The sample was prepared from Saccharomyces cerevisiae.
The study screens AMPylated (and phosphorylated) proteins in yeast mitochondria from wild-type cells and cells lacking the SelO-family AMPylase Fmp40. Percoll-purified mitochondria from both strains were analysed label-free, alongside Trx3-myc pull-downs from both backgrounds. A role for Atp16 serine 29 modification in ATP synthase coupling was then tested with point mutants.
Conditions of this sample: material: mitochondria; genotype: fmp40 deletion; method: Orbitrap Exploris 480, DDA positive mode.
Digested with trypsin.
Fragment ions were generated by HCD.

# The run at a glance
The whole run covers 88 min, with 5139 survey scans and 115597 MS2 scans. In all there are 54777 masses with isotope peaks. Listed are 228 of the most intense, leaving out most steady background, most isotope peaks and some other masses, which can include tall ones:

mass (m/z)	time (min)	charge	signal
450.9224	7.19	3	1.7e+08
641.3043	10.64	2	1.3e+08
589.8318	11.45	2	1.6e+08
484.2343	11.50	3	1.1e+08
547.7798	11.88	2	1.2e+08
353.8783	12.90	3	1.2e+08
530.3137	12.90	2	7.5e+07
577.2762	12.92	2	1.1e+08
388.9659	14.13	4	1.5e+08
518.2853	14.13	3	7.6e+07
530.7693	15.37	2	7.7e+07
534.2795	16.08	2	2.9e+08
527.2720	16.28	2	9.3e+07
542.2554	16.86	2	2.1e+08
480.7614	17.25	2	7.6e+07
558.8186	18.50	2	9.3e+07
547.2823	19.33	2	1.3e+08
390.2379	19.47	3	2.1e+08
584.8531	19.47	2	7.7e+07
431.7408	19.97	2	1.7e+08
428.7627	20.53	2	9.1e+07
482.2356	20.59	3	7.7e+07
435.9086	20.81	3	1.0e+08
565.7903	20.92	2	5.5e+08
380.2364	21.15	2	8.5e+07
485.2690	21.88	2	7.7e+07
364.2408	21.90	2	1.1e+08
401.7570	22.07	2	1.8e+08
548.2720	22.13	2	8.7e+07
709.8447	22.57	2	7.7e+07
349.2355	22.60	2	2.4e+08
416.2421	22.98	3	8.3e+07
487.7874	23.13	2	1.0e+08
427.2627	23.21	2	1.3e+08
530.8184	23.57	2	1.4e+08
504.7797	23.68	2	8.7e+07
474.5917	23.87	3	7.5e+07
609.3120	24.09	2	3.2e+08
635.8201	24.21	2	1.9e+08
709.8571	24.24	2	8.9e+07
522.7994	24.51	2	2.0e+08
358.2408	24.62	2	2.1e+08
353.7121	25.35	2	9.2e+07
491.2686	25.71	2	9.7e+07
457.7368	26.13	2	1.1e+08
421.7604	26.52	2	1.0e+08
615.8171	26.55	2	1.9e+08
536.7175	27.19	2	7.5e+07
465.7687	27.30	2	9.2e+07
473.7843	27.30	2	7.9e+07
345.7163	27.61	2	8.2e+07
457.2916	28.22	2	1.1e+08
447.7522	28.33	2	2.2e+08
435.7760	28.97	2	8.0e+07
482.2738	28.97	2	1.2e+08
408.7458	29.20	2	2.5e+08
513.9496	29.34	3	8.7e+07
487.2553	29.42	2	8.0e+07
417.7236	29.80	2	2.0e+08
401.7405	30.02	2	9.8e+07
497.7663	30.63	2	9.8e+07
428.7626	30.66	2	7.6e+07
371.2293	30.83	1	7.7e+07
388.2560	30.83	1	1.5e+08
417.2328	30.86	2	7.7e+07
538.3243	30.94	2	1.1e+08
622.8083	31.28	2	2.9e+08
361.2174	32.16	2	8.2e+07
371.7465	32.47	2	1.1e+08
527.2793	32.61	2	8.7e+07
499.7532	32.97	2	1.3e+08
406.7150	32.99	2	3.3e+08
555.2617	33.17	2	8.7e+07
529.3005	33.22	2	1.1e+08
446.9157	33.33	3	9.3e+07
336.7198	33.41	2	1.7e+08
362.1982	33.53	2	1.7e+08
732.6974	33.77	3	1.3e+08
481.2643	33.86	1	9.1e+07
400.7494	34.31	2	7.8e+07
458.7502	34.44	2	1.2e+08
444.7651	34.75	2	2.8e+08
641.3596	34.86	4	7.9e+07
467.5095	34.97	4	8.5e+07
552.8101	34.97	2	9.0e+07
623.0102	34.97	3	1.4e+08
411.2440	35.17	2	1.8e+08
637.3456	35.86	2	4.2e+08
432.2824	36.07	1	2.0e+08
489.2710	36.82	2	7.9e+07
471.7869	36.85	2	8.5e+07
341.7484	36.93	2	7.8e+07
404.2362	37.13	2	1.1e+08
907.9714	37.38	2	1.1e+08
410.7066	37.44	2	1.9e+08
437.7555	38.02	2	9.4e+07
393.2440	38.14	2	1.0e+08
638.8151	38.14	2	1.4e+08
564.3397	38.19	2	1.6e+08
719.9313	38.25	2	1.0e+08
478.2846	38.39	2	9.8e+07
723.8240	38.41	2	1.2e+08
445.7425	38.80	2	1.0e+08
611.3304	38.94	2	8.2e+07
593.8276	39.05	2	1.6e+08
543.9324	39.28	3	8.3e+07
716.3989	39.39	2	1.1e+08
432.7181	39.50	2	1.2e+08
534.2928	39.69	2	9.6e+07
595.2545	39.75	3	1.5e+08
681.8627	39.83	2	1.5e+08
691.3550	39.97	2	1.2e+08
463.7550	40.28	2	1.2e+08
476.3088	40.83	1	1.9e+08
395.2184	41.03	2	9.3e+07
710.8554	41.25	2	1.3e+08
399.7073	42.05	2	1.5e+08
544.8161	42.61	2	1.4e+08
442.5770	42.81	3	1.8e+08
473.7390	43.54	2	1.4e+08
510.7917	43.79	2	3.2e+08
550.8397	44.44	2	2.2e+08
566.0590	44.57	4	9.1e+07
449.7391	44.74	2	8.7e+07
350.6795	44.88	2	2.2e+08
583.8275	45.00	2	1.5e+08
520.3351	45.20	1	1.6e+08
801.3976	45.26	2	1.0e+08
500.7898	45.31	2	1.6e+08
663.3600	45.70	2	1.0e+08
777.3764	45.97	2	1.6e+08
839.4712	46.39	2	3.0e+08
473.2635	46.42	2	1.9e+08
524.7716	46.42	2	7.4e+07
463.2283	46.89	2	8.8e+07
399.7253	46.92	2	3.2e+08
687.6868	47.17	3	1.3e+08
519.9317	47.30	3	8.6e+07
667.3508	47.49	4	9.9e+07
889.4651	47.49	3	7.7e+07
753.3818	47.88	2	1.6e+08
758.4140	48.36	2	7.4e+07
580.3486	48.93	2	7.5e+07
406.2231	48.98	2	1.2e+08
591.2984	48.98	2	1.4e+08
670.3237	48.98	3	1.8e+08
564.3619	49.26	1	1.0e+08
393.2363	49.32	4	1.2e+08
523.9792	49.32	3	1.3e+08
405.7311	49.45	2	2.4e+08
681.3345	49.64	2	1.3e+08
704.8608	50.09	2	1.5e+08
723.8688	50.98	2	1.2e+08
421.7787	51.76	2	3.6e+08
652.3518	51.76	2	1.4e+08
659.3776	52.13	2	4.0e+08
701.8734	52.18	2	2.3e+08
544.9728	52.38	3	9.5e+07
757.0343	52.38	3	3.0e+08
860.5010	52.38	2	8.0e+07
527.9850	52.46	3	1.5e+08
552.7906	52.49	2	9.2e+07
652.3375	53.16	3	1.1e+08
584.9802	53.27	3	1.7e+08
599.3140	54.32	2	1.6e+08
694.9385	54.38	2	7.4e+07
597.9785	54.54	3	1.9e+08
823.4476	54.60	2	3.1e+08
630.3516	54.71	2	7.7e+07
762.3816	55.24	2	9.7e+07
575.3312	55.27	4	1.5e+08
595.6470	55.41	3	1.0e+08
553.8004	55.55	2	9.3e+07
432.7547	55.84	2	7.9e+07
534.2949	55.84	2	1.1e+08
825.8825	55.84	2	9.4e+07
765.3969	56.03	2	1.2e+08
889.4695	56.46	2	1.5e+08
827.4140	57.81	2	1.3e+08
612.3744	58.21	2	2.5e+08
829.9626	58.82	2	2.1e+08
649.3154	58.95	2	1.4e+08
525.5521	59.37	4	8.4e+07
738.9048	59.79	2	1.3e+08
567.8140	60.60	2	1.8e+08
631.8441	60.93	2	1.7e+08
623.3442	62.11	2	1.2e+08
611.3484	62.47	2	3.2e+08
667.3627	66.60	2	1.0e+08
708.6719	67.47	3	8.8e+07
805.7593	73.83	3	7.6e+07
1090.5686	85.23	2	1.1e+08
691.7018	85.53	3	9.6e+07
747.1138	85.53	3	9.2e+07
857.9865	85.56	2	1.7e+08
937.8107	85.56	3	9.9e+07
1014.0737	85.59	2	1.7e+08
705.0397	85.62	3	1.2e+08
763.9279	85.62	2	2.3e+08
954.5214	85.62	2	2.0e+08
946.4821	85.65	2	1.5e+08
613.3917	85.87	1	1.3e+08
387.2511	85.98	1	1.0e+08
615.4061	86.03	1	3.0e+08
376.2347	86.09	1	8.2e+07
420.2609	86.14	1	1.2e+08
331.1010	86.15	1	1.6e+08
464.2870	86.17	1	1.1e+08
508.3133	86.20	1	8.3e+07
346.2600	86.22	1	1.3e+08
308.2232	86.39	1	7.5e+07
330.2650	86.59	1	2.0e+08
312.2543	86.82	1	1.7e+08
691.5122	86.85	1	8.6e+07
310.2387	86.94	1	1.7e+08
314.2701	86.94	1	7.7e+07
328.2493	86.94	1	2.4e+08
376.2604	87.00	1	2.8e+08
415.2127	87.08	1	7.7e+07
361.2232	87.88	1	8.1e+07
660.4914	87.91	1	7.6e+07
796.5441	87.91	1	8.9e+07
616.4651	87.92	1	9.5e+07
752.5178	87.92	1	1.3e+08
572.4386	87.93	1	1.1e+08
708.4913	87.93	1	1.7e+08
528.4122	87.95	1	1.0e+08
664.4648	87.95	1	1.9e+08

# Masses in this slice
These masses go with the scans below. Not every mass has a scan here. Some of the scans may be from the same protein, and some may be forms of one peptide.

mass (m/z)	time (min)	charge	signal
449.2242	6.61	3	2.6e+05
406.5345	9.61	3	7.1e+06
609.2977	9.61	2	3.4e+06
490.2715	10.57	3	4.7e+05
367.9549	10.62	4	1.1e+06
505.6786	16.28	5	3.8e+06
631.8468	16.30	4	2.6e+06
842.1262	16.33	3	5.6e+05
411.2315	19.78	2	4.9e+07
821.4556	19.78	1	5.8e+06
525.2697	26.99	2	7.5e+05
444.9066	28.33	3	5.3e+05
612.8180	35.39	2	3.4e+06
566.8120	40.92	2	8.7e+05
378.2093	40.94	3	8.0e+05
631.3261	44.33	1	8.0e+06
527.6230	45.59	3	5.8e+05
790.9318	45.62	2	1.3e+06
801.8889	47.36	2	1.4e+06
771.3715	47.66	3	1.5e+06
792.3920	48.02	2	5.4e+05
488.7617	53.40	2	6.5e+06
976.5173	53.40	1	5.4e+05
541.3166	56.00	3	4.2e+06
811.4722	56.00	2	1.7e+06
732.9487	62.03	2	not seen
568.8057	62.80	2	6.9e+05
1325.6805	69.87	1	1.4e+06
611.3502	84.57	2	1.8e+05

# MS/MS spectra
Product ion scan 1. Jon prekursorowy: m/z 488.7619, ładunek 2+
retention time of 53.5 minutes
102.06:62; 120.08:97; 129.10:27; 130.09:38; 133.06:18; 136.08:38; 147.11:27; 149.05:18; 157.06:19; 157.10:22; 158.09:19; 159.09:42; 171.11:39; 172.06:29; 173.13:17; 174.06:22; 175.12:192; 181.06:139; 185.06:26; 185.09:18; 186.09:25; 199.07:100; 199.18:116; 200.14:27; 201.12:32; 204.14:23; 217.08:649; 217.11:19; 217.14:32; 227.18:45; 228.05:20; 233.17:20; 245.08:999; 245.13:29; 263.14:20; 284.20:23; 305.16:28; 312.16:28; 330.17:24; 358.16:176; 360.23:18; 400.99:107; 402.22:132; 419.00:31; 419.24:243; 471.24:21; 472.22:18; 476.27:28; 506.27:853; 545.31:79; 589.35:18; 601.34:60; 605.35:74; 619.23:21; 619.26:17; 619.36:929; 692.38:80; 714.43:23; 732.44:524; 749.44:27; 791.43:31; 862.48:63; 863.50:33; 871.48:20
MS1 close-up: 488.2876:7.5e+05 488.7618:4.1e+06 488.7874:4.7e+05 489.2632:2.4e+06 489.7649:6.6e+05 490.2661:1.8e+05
Possible sequences: {"DELLSPFR": "high, 99%"}
What each peak is:
- immonium E, 102.06
- immonium F, 120.08
- int SP-CO, 157.10
- y1-NH3, 158.09
- int LS-CO, 173.13
- y1, 175.12
- int SP, 185.09
- int LL-CO, 199.18
- int LS, 201.12
- a2, 217.08
- int LL, 227.18
- b2, 245.08
- y4-NH3++, 245.13
- y2-NH3, 305.16
- a3, 330.17
- b3, 358.16
- y3-NH3, 402.22
- y3, 419.24
- y4, 506.27
- y5-H2O, 601.34
- y5, 619.36
- y6-H2O, 714.43
- y6, 732.44

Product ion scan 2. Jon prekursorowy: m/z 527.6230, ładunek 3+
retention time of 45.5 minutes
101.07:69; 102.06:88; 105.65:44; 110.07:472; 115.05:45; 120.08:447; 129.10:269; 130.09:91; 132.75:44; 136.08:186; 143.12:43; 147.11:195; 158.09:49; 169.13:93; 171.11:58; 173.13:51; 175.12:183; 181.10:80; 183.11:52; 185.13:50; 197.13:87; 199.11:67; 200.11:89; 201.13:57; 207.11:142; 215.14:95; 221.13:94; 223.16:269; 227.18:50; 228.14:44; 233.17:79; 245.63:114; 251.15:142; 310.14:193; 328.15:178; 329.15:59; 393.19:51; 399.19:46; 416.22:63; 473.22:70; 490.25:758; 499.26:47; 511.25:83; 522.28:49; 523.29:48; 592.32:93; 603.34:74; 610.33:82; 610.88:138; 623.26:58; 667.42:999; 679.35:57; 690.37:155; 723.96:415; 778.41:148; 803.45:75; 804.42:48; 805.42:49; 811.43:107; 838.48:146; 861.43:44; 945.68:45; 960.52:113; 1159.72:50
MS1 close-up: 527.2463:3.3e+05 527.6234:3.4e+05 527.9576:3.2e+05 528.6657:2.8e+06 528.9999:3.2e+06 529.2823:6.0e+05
Possible sequences: {"VPPTQSPALSIPMSR": "high, 99%"}
What each peak is:
- immonium Q, 101.07
- y1-NH3, 158.09
- a2, 169.13
- y1, 175.12
- b2, 197.13
- y4++, 245.63
- y3, 393.19
- y4-NH3, 473.22
- y4, 490.25
- b5, 523.29
- b6-H2O, 592.32
- y5, 603.34
- b6, 610.33
- y6, 690.37
- b8, 778.41
- y7, 803.45
- b10-H2O, 960.52

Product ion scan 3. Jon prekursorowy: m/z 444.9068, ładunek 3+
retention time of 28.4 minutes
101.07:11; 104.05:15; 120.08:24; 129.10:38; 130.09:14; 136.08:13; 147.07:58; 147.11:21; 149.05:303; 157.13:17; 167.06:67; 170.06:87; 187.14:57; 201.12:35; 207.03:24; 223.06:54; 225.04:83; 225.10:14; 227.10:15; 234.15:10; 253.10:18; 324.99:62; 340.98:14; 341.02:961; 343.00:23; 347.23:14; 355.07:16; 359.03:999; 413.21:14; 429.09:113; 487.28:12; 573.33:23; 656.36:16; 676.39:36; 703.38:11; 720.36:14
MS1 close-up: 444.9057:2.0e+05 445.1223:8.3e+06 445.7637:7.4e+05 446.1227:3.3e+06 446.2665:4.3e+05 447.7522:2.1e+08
Possible sequences: {"DLMPGNKPYIGK": "low, 60%"}
What each peak is:
- immonium M, 104.05
- y1-H2O, 129.10
- y1-NH3, 130.09
- immonium Y, 136.08
- y1, 147.11
- a2, 201.12
- y9++, 487.28

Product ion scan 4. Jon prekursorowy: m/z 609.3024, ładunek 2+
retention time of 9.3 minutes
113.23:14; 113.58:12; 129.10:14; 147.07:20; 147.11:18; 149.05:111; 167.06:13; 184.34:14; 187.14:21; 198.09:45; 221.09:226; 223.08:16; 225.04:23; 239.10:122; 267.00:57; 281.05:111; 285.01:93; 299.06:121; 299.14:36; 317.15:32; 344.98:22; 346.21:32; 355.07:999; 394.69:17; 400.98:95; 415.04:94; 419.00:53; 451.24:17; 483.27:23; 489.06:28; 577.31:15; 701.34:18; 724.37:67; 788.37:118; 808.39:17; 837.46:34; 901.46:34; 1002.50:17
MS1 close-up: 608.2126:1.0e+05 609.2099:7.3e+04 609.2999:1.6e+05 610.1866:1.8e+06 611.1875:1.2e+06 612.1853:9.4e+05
Possible sequences: {"GSATLSM(ox)AHAGAK": "fairly high, 90%"}
What each peak is:
- y1-H2O, 129.10
- y1, 147.11
- b3-H2O, 198.09
- b4-H2O, 299.14
- b4, 317.15
- y4, 346.21
- y8++, 394.69
- y9++, 451.24
- y5, 483.27
- prec-CH4SO++, 577.31
- y7, 701.34
- y8, 788.37
- y9-CH4SO, 837.46
- y9, 901.46
- y10, 1002.50

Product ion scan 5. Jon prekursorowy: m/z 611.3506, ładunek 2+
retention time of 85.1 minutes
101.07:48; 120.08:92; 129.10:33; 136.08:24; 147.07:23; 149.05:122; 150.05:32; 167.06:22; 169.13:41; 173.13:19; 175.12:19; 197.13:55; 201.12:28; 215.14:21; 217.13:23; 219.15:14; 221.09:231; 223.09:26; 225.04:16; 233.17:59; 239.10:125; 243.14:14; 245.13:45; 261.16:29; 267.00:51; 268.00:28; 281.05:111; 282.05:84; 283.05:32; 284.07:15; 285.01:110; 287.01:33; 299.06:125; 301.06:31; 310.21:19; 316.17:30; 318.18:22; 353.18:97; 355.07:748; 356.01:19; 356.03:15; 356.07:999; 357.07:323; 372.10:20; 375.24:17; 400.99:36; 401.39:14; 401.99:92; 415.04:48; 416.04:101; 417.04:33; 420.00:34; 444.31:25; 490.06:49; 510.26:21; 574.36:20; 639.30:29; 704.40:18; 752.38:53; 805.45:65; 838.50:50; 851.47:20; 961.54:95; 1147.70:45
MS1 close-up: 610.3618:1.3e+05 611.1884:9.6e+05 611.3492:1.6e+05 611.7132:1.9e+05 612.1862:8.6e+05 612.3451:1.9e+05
Possible sequences: {"LFGVTTLDSIR": "fairly high, 90%"}
What each peak is:
- immonium F, 120.08
- y1, 175.12
- a2, 233.17
- b2, 261.16
- b3, 318.18
- y3, 375.24
- y6, 704.40
- y7, 805.45
- y9, 961.54

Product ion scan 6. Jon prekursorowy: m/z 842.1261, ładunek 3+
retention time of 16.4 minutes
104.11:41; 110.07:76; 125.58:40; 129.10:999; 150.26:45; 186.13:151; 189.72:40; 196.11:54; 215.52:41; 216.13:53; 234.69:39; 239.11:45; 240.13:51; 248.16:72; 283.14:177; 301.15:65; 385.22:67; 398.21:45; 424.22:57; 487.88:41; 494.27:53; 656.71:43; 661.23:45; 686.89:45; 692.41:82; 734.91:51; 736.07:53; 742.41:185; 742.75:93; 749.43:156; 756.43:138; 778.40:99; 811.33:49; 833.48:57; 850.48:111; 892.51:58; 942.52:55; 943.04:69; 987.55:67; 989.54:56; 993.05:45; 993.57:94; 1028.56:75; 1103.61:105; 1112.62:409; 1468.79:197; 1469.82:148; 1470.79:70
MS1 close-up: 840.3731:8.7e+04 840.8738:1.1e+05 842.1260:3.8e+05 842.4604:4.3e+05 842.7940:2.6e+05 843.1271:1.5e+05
Possible sequences: {"DGKPAATTVSKPAEALHTGPPIHTK": "high, 99%"}
What each peak is:
- immonium H, 110.07
- y1-H2O, 129.10
- int PAA, 240.13
- y2, 248.16
- b3-H2O, 283.14
- b3, 301.15
- y3, 385.22
- b4, 398.21
- y9++, 494.27
- y6, 692.41
- y14++, 734.91
- y7, 749.43
- y8, 850.48
- y18++, 942.52
- y9, 987.55
- y19++, 993.05
- y20++, 1028.56
- y22-H2O++, 1103.61
- y22++, 1112.62
- y14, 1468.79

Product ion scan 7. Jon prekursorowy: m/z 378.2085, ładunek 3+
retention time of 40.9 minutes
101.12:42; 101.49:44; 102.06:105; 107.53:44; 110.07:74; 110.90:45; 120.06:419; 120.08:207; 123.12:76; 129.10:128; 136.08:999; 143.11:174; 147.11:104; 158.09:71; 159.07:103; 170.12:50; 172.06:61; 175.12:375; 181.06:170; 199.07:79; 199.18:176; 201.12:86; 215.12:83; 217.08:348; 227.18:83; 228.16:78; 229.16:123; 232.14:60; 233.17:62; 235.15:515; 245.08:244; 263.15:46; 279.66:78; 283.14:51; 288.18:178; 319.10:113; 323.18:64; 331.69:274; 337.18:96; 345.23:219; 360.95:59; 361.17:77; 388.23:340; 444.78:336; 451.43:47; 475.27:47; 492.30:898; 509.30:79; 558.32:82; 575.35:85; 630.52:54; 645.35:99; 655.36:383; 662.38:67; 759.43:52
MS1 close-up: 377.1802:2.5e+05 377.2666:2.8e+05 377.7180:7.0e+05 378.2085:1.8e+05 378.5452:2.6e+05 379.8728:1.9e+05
Compared with scan 1, the neutral mass is about 156.09 Da heavier. The peaks in common include that scan's b2 and y1. Shifted by that mass: scan 1's y3 to 575.35 (y4 here), y4 to 662.38 (y5 here).
Possible sequences: {"DELLSPFRR": "fairly high, 90%"}
What each peak is:
- immonium E, 102.06
- immonium F, 120.08
- y1-NH3, 158.09
- y1, 175.12
- a2, 217.08
- b2, 245.08
- y4-NH3++, 279.66
- y4++, 288.18
- y5-NH3++, 323.18
- y5++, 331.69
- y6++, 388.23
- y7++, 444.78
- y8++, 509.30
- y4-NH3, 558.32
- y4, 575.35
- y5-NH3, 645.35
- y5, 662.38

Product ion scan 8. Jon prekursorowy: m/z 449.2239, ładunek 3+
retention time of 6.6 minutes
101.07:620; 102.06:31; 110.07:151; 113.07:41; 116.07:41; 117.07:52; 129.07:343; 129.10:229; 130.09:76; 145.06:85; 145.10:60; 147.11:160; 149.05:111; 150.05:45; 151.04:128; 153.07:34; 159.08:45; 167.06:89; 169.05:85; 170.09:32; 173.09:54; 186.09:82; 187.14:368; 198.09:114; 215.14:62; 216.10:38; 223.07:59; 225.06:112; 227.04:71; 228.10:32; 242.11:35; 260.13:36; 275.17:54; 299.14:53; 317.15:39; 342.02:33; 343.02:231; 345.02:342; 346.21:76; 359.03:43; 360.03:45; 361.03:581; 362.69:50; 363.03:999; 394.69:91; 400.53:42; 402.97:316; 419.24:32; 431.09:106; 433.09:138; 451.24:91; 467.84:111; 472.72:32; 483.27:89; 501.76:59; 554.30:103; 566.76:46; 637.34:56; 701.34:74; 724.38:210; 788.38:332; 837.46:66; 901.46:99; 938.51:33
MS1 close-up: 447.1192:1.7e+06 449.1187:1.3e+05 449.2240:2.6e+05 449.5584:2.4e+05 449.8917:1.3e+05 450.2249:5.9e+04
Against scan 4, the neutral mass is about 128.06 Da heavier. Recurring here: that scan's y1, y4, y5, y7, y8, y8++, y9 and y9++.
Possible sequences: {"GAGSATLSM(ox)AHAGAK": "high, 99%"}
What each peak is:
- a2, 101.07
- immonium H, 110.07
- b2, 129.07
- y1-H2O, 129.10
- y1-NH3, 130.09
- y1, 147.11
- b3, 186.09
- int AGS-H2O, 198.09
- int AGS, 216.10
- y3, 275.17
- int GSAT, 317.15
- y4, 346.21
- y8-CH4SO++, 362.69
- y8++, 394.69
- y9-CH4SO++, 419.24
- y9++, 451.24
- y5, 483.27
- y10++, 501.76
- y6, 554.30
- y7-CH4SO, 637.34
- y7, 701.34
- y8-CH4SO, 724.38
- y8, 788.38
- y9-CH4SO, 837.46
- y9, 901.46
- y10-CH4SO, 938.51

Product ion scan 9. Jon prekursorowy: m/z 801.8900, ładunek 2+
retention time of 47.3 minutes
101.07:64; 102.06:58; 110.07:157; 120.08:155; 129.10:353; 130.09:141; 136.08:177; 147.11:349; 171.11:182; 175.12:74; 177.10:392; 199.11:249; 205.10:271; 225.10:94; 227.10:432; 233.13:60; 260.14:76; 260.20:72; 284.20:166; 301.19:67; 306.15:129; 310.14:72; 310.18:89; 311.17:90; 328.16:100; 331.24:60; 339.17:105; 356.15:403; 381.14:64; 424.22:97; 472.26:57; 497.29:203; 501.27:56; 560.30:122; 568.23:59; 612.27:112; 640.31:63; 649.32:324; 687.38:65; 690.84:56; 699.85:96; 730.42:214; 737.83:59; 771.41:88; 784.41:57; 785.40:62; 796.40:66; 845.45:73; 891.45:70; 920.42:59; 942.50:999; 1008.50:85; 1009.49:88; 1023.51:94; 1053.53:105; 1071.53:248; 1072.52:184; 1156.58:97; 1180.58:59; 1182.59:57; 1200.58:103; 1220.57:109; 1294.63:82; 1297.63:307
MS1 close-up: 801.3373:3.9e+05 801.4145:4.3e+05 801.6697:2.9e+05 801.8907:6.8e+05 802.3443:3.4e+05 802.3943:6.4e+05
Possible sequences: {"GFTPEEPDGLNN(deam)ALK": "medium, 65%", "GFTPEEPDGLN(deam)NALK": "very low, 30%"}
The site of the modification is ambiguous.
What each peak is (first sequence):
- immonium E, 102.06
- immonium F, 120.08
- y1-H2O, 129.10
- y1-NH3, 130.09
- y1, 147.11
- int GL, 171.11
- a2, 177.10
- int TP, 199.11
- b2, 205.10
- int PE, 227.10
- y2, 260.20
- b3, 306.15
- y3, 331.24
- int PEE, 356.15
- y5, 560.30
- int PDGLNN(deam), 612.27
- y12-H2O++, 640.31
- y12++, 649.32
- y13-H2O++, 690.84
- y13++, 699.85
- y7, 730.42
- y8, 845.45
- y9, 942.50
- y10-H2O, 1053.53
- y10, 1071.53
- y11-H2O, 1182.59
- y11, 1200.58
- y12, 1297.63

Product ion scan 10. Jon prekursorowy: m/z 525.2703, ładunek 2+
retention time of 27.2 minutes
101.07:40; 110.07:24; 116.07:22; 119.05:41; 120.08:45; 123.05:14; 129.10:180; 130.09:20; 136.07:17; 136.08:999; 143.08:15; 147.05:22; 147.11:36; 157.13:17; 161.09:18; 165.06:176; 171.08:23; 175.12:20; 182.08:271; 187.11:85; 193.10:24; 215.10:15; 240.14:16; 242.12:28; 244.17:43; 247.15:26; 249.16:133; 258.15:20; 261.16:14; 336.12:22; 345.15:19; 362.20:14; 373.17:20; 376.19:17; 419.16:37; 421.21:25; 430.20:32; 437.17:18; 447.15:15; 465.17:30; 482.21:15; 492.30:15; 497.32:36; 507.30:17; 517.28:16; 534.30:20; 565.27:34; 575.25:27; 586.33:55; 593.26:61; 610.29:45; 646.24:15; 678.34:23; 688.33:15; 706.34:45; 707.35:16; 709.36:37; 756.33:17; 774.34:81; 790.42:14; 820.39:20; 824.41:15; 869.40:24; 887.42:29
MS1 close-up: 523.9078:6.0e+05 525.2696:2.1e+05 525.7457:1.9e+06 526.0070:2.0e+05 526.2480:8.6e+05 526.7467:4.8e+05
Possible sequences: {"STAIEWTNK": "fairly high, 90%"}
What each peak is:
- y1-H2O, 129.10
- y1-NH3, 130.09
- y1, 147.11
- a2, 161.09
- b2-H2O, 171.08
- b3-H2O, 242.12
- y2, 261.16
- y3, 362.20
- b6, 688.33
- y6, 790.42

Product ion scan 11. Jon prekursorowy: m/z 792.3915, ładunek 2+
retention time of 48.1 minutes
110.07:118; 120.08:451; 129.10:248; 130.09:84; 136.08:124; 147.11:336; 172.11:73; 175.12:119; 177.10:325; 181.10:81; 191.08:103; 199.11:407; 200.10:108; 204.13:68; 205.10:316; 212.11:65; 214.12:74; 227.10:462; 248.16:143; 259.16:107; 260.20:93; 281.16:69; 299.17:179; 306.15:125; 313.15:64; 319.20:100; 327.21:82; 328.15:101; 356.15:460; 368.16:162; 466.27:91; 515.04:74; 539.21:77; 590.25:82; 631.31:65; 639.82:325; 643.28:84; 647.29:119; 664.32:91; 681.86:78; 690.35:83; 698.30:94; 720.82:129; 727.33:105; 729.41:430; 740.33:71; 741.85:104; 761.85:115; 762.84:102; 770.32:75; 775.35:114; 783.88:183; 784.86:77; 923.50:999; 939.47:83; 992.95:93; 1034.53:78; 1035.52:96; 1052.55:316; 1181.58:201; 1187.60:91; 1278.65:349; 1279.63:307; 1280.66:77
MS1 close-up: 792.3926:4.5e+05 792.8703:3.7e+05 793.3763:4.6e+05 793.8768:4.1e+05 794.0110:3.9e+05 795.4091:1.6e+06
Possible sequences: {"GFTPEEPD(-h2o)GLNNALK": "medium, 75%"}
What each peak is:
- immonium F, 120.08
- y1-H2O, 129.10
- y1-NH3, 130.09
- y1, 147.11
- a2, 177.10
- int TP-H2O, 181.10
- int TP, 199.11
- b2, 205.10
- int PE, 227.10
- y2, 260.20
- int NAL, 299.17
- b3, 306.15
- int TPE, 328.15
- int PEE, 356.15
- y12-NH3++, 631.31
- y12++, 639.82
- b6-H2O, 643.28
- y13++, 690.35
- y7, 729.41
- b7-H2O, 740.33
- prec-NH3++, 783.88
- y9, 923.50
- y10-H2O, 1034.53
- y10-NH3, 1035.52
- y10, 1052.55
- y11, 1181.58
- y12, 1278.65

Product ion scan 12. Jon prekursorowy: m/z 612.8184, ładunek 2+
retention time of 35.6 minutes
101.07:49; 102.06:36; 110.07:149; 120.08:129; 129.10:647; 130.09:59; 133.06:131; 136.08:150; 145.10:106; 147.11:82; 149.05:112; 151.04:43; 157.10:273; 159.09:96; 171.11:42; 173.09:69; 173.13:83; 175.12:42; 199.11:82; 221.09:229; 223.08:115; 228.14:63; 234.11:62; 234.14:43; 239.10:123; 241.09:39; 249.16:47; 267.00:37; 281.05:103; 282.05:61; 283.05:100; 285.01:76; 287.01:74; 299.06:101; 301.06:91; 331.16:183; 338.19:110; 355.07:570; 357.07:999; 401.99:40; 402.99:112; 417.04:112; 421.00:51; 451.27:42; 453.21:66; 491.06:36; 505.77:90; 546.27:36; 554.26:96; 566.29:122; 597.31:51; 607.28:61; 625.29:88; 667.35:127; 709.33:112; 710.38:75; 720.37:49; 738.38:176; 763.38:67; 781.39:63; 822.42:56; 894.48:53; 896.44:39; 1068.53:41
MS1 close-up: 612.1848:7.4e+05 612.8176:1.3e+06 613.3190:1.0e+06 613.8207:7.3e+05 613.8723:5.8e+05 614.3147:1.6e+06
Possible sequences: {"GVATDLSHIPTN": "high, 99%"}
What each peak is:
- immonium H, 110.07
- a2, 129.10
- y1, 133.06
- b2, 157.10
- b3, 228.14
- y2, 234.11
- y3, 331.16
- int LSH, 338.19
- int LSHI, 451.27
- int DLSH, 453.21
- b8-H2O, 763.38
- b8, 781.39
- b9, 894.48
- y8, 896.44
- y10, 1068.53

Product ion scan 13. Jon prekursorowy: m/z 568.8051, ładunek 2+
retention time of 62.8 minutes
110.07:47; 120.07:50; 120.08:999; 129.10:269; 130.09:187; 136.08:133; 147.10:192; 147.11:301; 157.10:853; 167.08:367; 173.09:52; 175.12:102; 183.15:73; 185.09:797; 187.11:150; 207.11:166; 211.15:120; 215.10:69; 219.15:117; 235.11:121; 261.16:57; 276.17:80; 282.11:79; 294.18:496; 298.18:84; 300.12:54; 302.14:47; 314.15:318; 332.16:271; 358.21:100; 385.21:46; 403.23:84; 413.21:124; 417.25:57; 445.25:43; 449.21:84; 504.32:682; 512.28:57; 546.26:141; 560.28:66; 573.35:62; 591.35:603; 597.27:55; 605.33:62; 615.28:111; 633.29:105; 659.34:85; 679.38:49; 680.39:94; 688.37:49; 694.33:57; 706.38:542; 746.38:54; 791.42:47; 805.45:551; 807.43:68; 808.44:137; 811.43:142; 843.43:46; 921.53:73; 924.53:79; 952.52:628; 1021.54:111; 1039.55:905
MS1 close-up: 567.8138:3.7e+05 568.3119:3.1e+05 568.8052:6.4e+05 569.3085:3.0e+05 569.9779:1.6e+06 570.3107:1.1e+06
Possible sequences: {"PSFVDSPLFK": "high, 99%"}
What each peak is:
- immonium F, 120.08
- y1-H2O, 129.10
- y1-NH3, 130.09
- y1, 147.11
- a2, 157.10
- b2-H2O, 167.08
- int PL-CO, 183.15
- b2, 185.09
- int VD-CO, 187.11
- int SF-CO, 207.11
- int PL, 211.15
- int VD, 215.10
- int SF, 235.11
- int LF, 261.16
- y2-H2O, 276.17
- int DSP-H2O, 282.11
- y2, 294.18
- int SPL, 298.18
- int DSP, 300.12
- int VDS, 302.14
- b3-H2O, 314.15
- b3, 332.16
- int PLF, 358.21
- int DSPL, 413.21
- int SPLF, 445.25
- int SFVD, 449.21
- y4, 504.32
- b5, 546.26
- y5-H2O, 573.35
- y5, 591.35
- b6-H2O, 615.28
- b6, 633.29
- y6-H2O, 688.37
- y6, 706.38
- y7, 805.45
- b8, 843.43
- y8, 952.52
- y9-H2O, 1021.54
- y9, 1039.55

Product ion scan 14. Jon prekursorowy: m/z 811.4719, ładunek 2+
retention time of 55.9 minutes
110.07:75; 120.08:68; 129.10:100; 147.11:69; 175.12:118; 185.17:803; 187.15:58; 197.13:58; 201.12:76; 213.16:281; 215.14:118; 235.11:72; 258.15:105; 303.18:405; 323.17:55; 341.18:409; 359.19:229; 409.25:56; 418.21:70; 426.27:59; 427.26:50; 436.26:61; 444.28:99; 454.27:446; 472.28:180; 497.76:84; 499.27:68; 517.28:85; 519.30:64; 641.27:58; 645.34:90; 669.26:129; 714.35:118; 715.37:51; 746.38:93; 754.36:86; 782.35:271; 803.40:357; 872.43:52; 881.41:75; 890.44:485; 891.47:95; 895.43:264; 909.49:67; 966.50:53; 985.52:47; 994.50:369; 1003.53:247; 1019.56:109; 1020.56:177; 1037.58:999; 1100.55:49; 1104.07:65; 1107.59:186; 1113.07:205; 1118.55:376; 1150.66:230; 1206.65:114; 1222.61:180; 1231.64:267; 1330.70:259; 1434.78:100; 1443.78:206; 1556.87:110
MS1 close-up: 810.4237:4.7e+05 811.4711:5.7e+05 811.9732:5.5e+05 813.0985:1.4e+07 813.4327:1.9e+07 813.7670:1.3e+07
Possible sequences: {"SGITIIPLISQTNHK": "high, 99%"}
What each peak is:
- immonium H, 110.07
- y1-H2O, 129.10
- y1, 147.11
- b3, 258.15
- b4-H2O, 341.18
- b4, 359.19
- a5, 444.28
- b5-H2O, 454.27
- b5, 472.28
- y4, 499.27
- y9++, 519.30
- y6, 714.35
- y9-H2O, 1019.56
- y9-NH3, 1020.56
- y9, 1037.58
- y10, 1150.66

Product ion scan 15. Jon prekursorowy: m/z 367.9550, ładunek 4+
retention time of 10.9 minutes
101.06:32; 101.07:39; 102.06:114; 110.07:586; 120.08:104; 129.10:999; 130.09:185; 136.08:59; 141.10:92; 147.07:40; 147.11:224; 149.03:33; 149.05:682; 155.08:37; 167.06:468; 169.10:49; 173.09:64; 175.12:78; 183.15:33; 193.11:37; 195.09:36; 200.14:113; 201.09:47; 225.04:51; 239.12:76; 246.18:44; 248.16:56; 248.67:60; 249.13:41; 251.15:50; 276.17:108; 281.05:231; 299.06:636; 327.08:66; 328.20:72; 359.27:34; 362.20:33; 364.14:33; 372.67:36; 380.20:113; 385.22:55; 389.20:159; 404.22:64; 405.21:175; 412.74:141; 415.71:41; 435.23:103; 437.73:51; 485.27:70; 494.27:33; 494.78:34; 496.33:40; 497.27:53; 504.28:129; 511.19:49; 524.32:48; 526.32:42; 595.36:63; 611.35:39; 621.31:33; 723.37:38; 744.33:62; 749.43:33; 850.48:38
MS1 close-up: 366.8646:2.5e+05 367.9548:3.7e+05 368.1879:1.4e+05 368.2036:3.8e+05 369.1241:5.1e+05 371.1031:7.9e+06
Relative to scan 6, the neutral mass is about 1055.57 Da lighter. Shared peaks include that scan's y2, y3, y7, y8 and y9++.
Possible sequences: {"PAEALHTGPPIHTK": "high, 99%"}
What each peak is:
- immonium E, 102.06
- immonium H, 110.07
- y1-H2O, 129.10
- y1-NH3, 130.09
- a2, 141.10
- y1, 147.11
- b2, 169.10
- y3++, 193.11
- y2, 248.16
- b8-H2O++, 380.20
- y3, 385.22
- b8++, 389.20
- b9++, 437.73
- y9-H2O++, 485.27
- y9++, 494.27
- y5, 595.36
- y7, 749.43
- y8, 850.48

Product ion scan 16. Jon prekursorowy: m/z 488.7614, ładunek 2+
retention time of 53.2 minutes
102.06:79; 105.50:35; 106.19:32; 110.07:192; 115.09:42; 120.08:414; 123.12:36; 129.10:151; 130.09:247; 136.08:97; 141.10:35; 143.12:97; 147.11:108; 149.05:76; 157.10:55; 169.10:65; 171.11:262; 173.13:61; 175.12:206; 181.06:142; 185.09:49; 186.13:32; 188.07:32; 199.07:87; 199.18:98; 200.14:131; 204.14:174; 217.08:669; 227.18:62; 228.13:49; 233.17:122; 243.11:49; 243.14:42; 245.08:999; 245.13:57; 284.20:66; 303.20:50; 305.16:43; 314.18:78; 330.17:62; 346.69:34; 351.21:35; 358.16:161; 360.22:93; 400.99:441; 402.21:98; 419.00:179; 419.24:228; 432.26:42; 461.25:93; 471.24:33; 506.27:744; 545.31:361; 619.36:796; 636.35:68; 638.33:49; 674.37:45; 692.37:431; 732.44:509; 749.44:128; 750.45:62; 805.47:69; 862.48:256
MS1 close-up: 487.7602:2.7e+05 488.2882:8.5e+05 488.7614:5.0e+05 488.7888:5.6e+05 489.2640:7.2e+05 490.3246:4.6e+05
The same precursor as scan 1 and at about the same time. The peaks in common include that scan's b2, b3, y1, y3, y4, y5 and y6.
Possible sequences: {"DELLSPFR": "high, 98%"}
What each peak is:
- immonium E, 102.06
- immonium F, 120.08
- int SP-CO, 157.10
- y1, 175.12
- int SP, 185.09
- int LL-CO, 199.18
- a2, 217.08
- int LL, 227.18
- b2, 245.08
- y4-NH3++, 245.13
- y2-NH3, 305.16
- b3, 358.16
- y3-NH3, 402.21
- y3, 419.24
- b4, 471.24
- y4, 506.27
- y5, 619.36
- y6, 732.44

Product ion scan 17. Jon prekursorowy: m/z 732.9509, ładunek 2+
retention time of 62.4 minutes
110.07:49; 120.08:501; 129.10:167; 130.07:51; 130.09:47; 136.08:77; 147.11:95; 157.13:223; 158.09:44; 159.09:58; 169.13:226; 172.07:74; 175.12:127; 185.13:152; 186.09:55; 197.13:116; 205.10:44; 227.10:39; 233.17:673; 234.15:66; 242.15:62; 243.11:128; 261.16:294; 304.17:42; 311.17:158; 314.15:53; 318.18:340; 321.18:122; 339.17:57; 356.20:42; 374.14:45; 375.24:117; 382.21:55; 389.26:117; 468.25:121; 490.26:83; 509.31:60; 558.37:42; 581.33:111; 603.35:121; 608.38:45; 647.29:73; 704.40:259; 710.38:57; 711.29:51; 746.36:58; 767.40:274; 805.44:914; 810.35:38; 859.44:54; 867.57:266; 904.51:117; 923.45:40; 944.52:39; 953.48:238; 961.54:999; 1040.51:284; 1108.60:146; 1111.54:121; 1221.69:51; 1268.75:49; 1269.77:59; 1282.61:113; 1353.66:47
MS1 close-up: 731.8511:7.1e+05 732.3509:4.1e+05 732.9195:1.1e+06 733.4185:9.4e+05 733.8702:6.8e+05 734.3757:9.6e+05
Possible sequences: {"PVNSTVPIVAQVLK": "low, 50%"}
What each peak is:
- y1-H2O, 129.10
- y1-NH3, 130.09
- y1, 147.11
- a2, 169.13
- b2, 197.13
- b3, 311.17
- y5, 558.37
- int PIVAQV, 608.38
- y8, 867.57
- b10-NH3, 961.54
- y12, 1268.75

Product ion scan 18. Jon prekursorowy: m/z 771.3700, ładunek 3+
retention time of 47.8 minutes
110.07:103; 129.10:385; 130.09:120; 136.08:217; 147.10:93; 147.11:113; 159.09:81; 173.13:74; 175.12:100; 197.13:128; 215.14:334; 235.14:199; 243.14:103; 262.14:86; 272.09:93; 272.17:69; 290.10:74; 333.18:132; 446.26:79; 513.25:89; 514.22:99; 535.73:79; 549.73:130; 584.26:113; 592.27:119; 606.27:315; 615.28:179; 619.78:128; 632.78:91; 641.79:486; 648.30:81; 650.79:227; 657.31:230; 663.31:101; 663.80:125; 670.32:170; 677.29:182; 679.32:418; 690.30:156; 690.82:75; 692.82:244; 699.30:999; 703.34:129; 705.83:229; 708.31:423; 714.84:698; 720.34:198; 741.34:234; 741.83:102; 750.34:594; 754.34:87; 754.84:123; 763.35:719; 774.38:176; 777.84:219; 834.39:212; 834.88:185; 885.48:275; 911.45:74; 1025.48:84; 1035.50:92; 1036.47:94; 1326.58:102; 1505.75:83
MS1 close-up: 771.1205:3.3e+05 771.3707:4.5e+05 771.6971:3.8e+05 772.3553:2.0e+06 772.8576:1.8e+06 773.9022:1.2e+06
Possible sequences: {"ELSDSIIDLGEDNHASENTPR": "fairly high, 90%"}
What each peak is:
- immonium H, 110.07
- y1, 175.12
- a2, 215.14
- b2, 243.14
- y2, 272.17
- y9++, 513.25
- b5-H2O, 514.22
- y12++, 663.80
- y6, 703.34
- y13++, 720.34
- y7, 774.38
- y14++, 777.84
- y15++, 834.39
- y9, 1025.48
- y12, 1326.58

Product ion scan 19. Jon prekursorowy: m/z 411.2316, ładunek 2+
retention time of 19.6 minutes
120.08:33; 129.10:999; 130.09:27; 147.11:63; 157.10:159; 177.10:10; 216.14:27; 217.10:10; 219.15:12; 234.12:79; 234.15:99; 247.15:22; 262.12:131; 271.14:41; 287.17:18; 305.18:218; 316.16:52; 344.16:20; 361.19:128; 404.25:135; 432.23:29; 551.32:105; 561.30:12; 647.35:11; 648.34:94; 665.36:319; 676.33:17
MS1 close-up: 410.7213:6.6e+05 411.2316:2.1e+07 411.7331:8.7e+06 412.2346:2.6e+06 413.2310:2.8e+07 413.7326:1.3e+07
Possible sequences: {"GVNFVASK": "high, 99%"}
What each peak is:
- immonium F, 120.08
- a2, 129.10
- y1-NH3, 130.09
- y1, 147.11
- b2, 157.10
- y2-H2O, 216.14
- int FV-CO, 219.15
- int NF-CO, 234.12
- y2, 234.15
- int FV, 247.15
- int NF, 262.12
- b3, 271.14
- y3-H2O, 287.17
- y3, 305.18
- int VNF, 361.19
- y4, 404.25
- int NFVA, 432.23
- y5, 551.32
- y6-H2O, 647.35
- y6-NH3, 648.34
- y6, 665.36

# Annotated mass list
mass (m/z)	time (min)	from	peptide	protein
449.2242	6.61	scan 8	GAGSATLSM(ox)AHAGAK	MDH1
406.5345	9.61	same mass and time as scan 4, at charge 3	GSATLSM(ox)AHAGAK	MDH1
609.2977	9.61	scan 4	GSATLSM(ox)AHAGAK	MDH1
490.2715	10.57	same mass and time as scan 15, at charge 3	PAEALHTGPPIHTK	ATG33
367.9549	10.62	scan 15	PAEALHTGPPIHTK	ATG33
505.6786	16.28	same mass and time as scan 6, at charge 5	DGKPAATTVSKPAEALHTGPPIHTK	ATG33
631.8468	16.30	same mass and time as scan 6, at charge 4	DGKPAATTVSKPAEALHTGPPIHTK	ATG33
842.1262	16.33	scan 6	DGKPAATTVSKPAEALHTGPPIHTK	ATG33
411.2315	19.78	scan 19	GVNFVASK	MDH1
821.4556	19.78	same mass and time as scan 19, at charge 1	GVNFVASK	MDH1
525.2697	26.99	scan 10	STAIEWTNK	MTG1
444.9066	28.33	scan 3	DLMPGNKPYIGK (uncertain)	MTG1, if the peptide is right
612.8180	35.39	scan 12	GVATDLSHIPTN	MDH1
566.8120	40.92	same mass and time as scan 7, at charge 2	DELLSPFRR	AIM19
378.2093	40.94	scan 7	DELLSPFRR	AIM19
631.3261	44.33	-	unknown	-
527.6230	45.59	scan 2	VPPTQSPALSIPMSR	AIM19
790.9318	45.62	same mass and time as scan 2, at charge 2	VPPTQSPALSIPMSR	AIM19
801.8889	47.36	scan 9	GFTPEEPDGLNN(deam)ALK (site uncertain)	MDH1
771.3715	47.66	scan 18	ELSDSIIDLGEDNHASENTPR	ATG33
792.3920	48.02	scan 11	GFTPEEPD(-h2o)GLNNALK (uncertain)	MDH1, if the peptide is right
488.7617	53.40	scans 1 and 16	DELLSPFR	AIM19
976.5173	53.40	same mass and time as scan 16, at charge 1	DELLSPFR	AIM19
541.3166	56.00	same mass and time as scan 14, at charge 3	SGITIIPLISQTNHK	MDH1
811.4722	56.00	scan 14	SGITIIPLISQTNHK	MDH1
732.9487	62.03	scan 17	PVNSTVPIVAQVLK (only a guess)	MDH1, if the peptide is right
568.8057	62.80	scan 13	PSFVDSPLFK	MDH1
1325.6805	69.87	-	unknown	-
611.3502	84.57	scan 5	LFGVTTLDSIR	MDH1

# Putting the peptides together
- Scans 1, 2, 7 and 16: 3 peptides of Altered inheritance of mitochondria protein 19, mitochondrial (AIM19, P40502). These scans cover residues 12-20 and 50-64 of its 157 residues.
- Scans 4, 5, 8, 9, 12, 13, 14 and 19: 8 peptides of Malate dehydrogenase, mitochondrial (MDH1, P17505). These scans cover residues 56-67, 72-86, 161-171, 196-210, 237-251, 269-278 and 327-334 of its 334 residues. Scans 11 and 17 may belong here too.
- Scans 6, 15 and 18: 3 peptides of Autophagy-related protein 33 (ATG33, Q06485). These scans cover residues 125-170 of its 197 residues.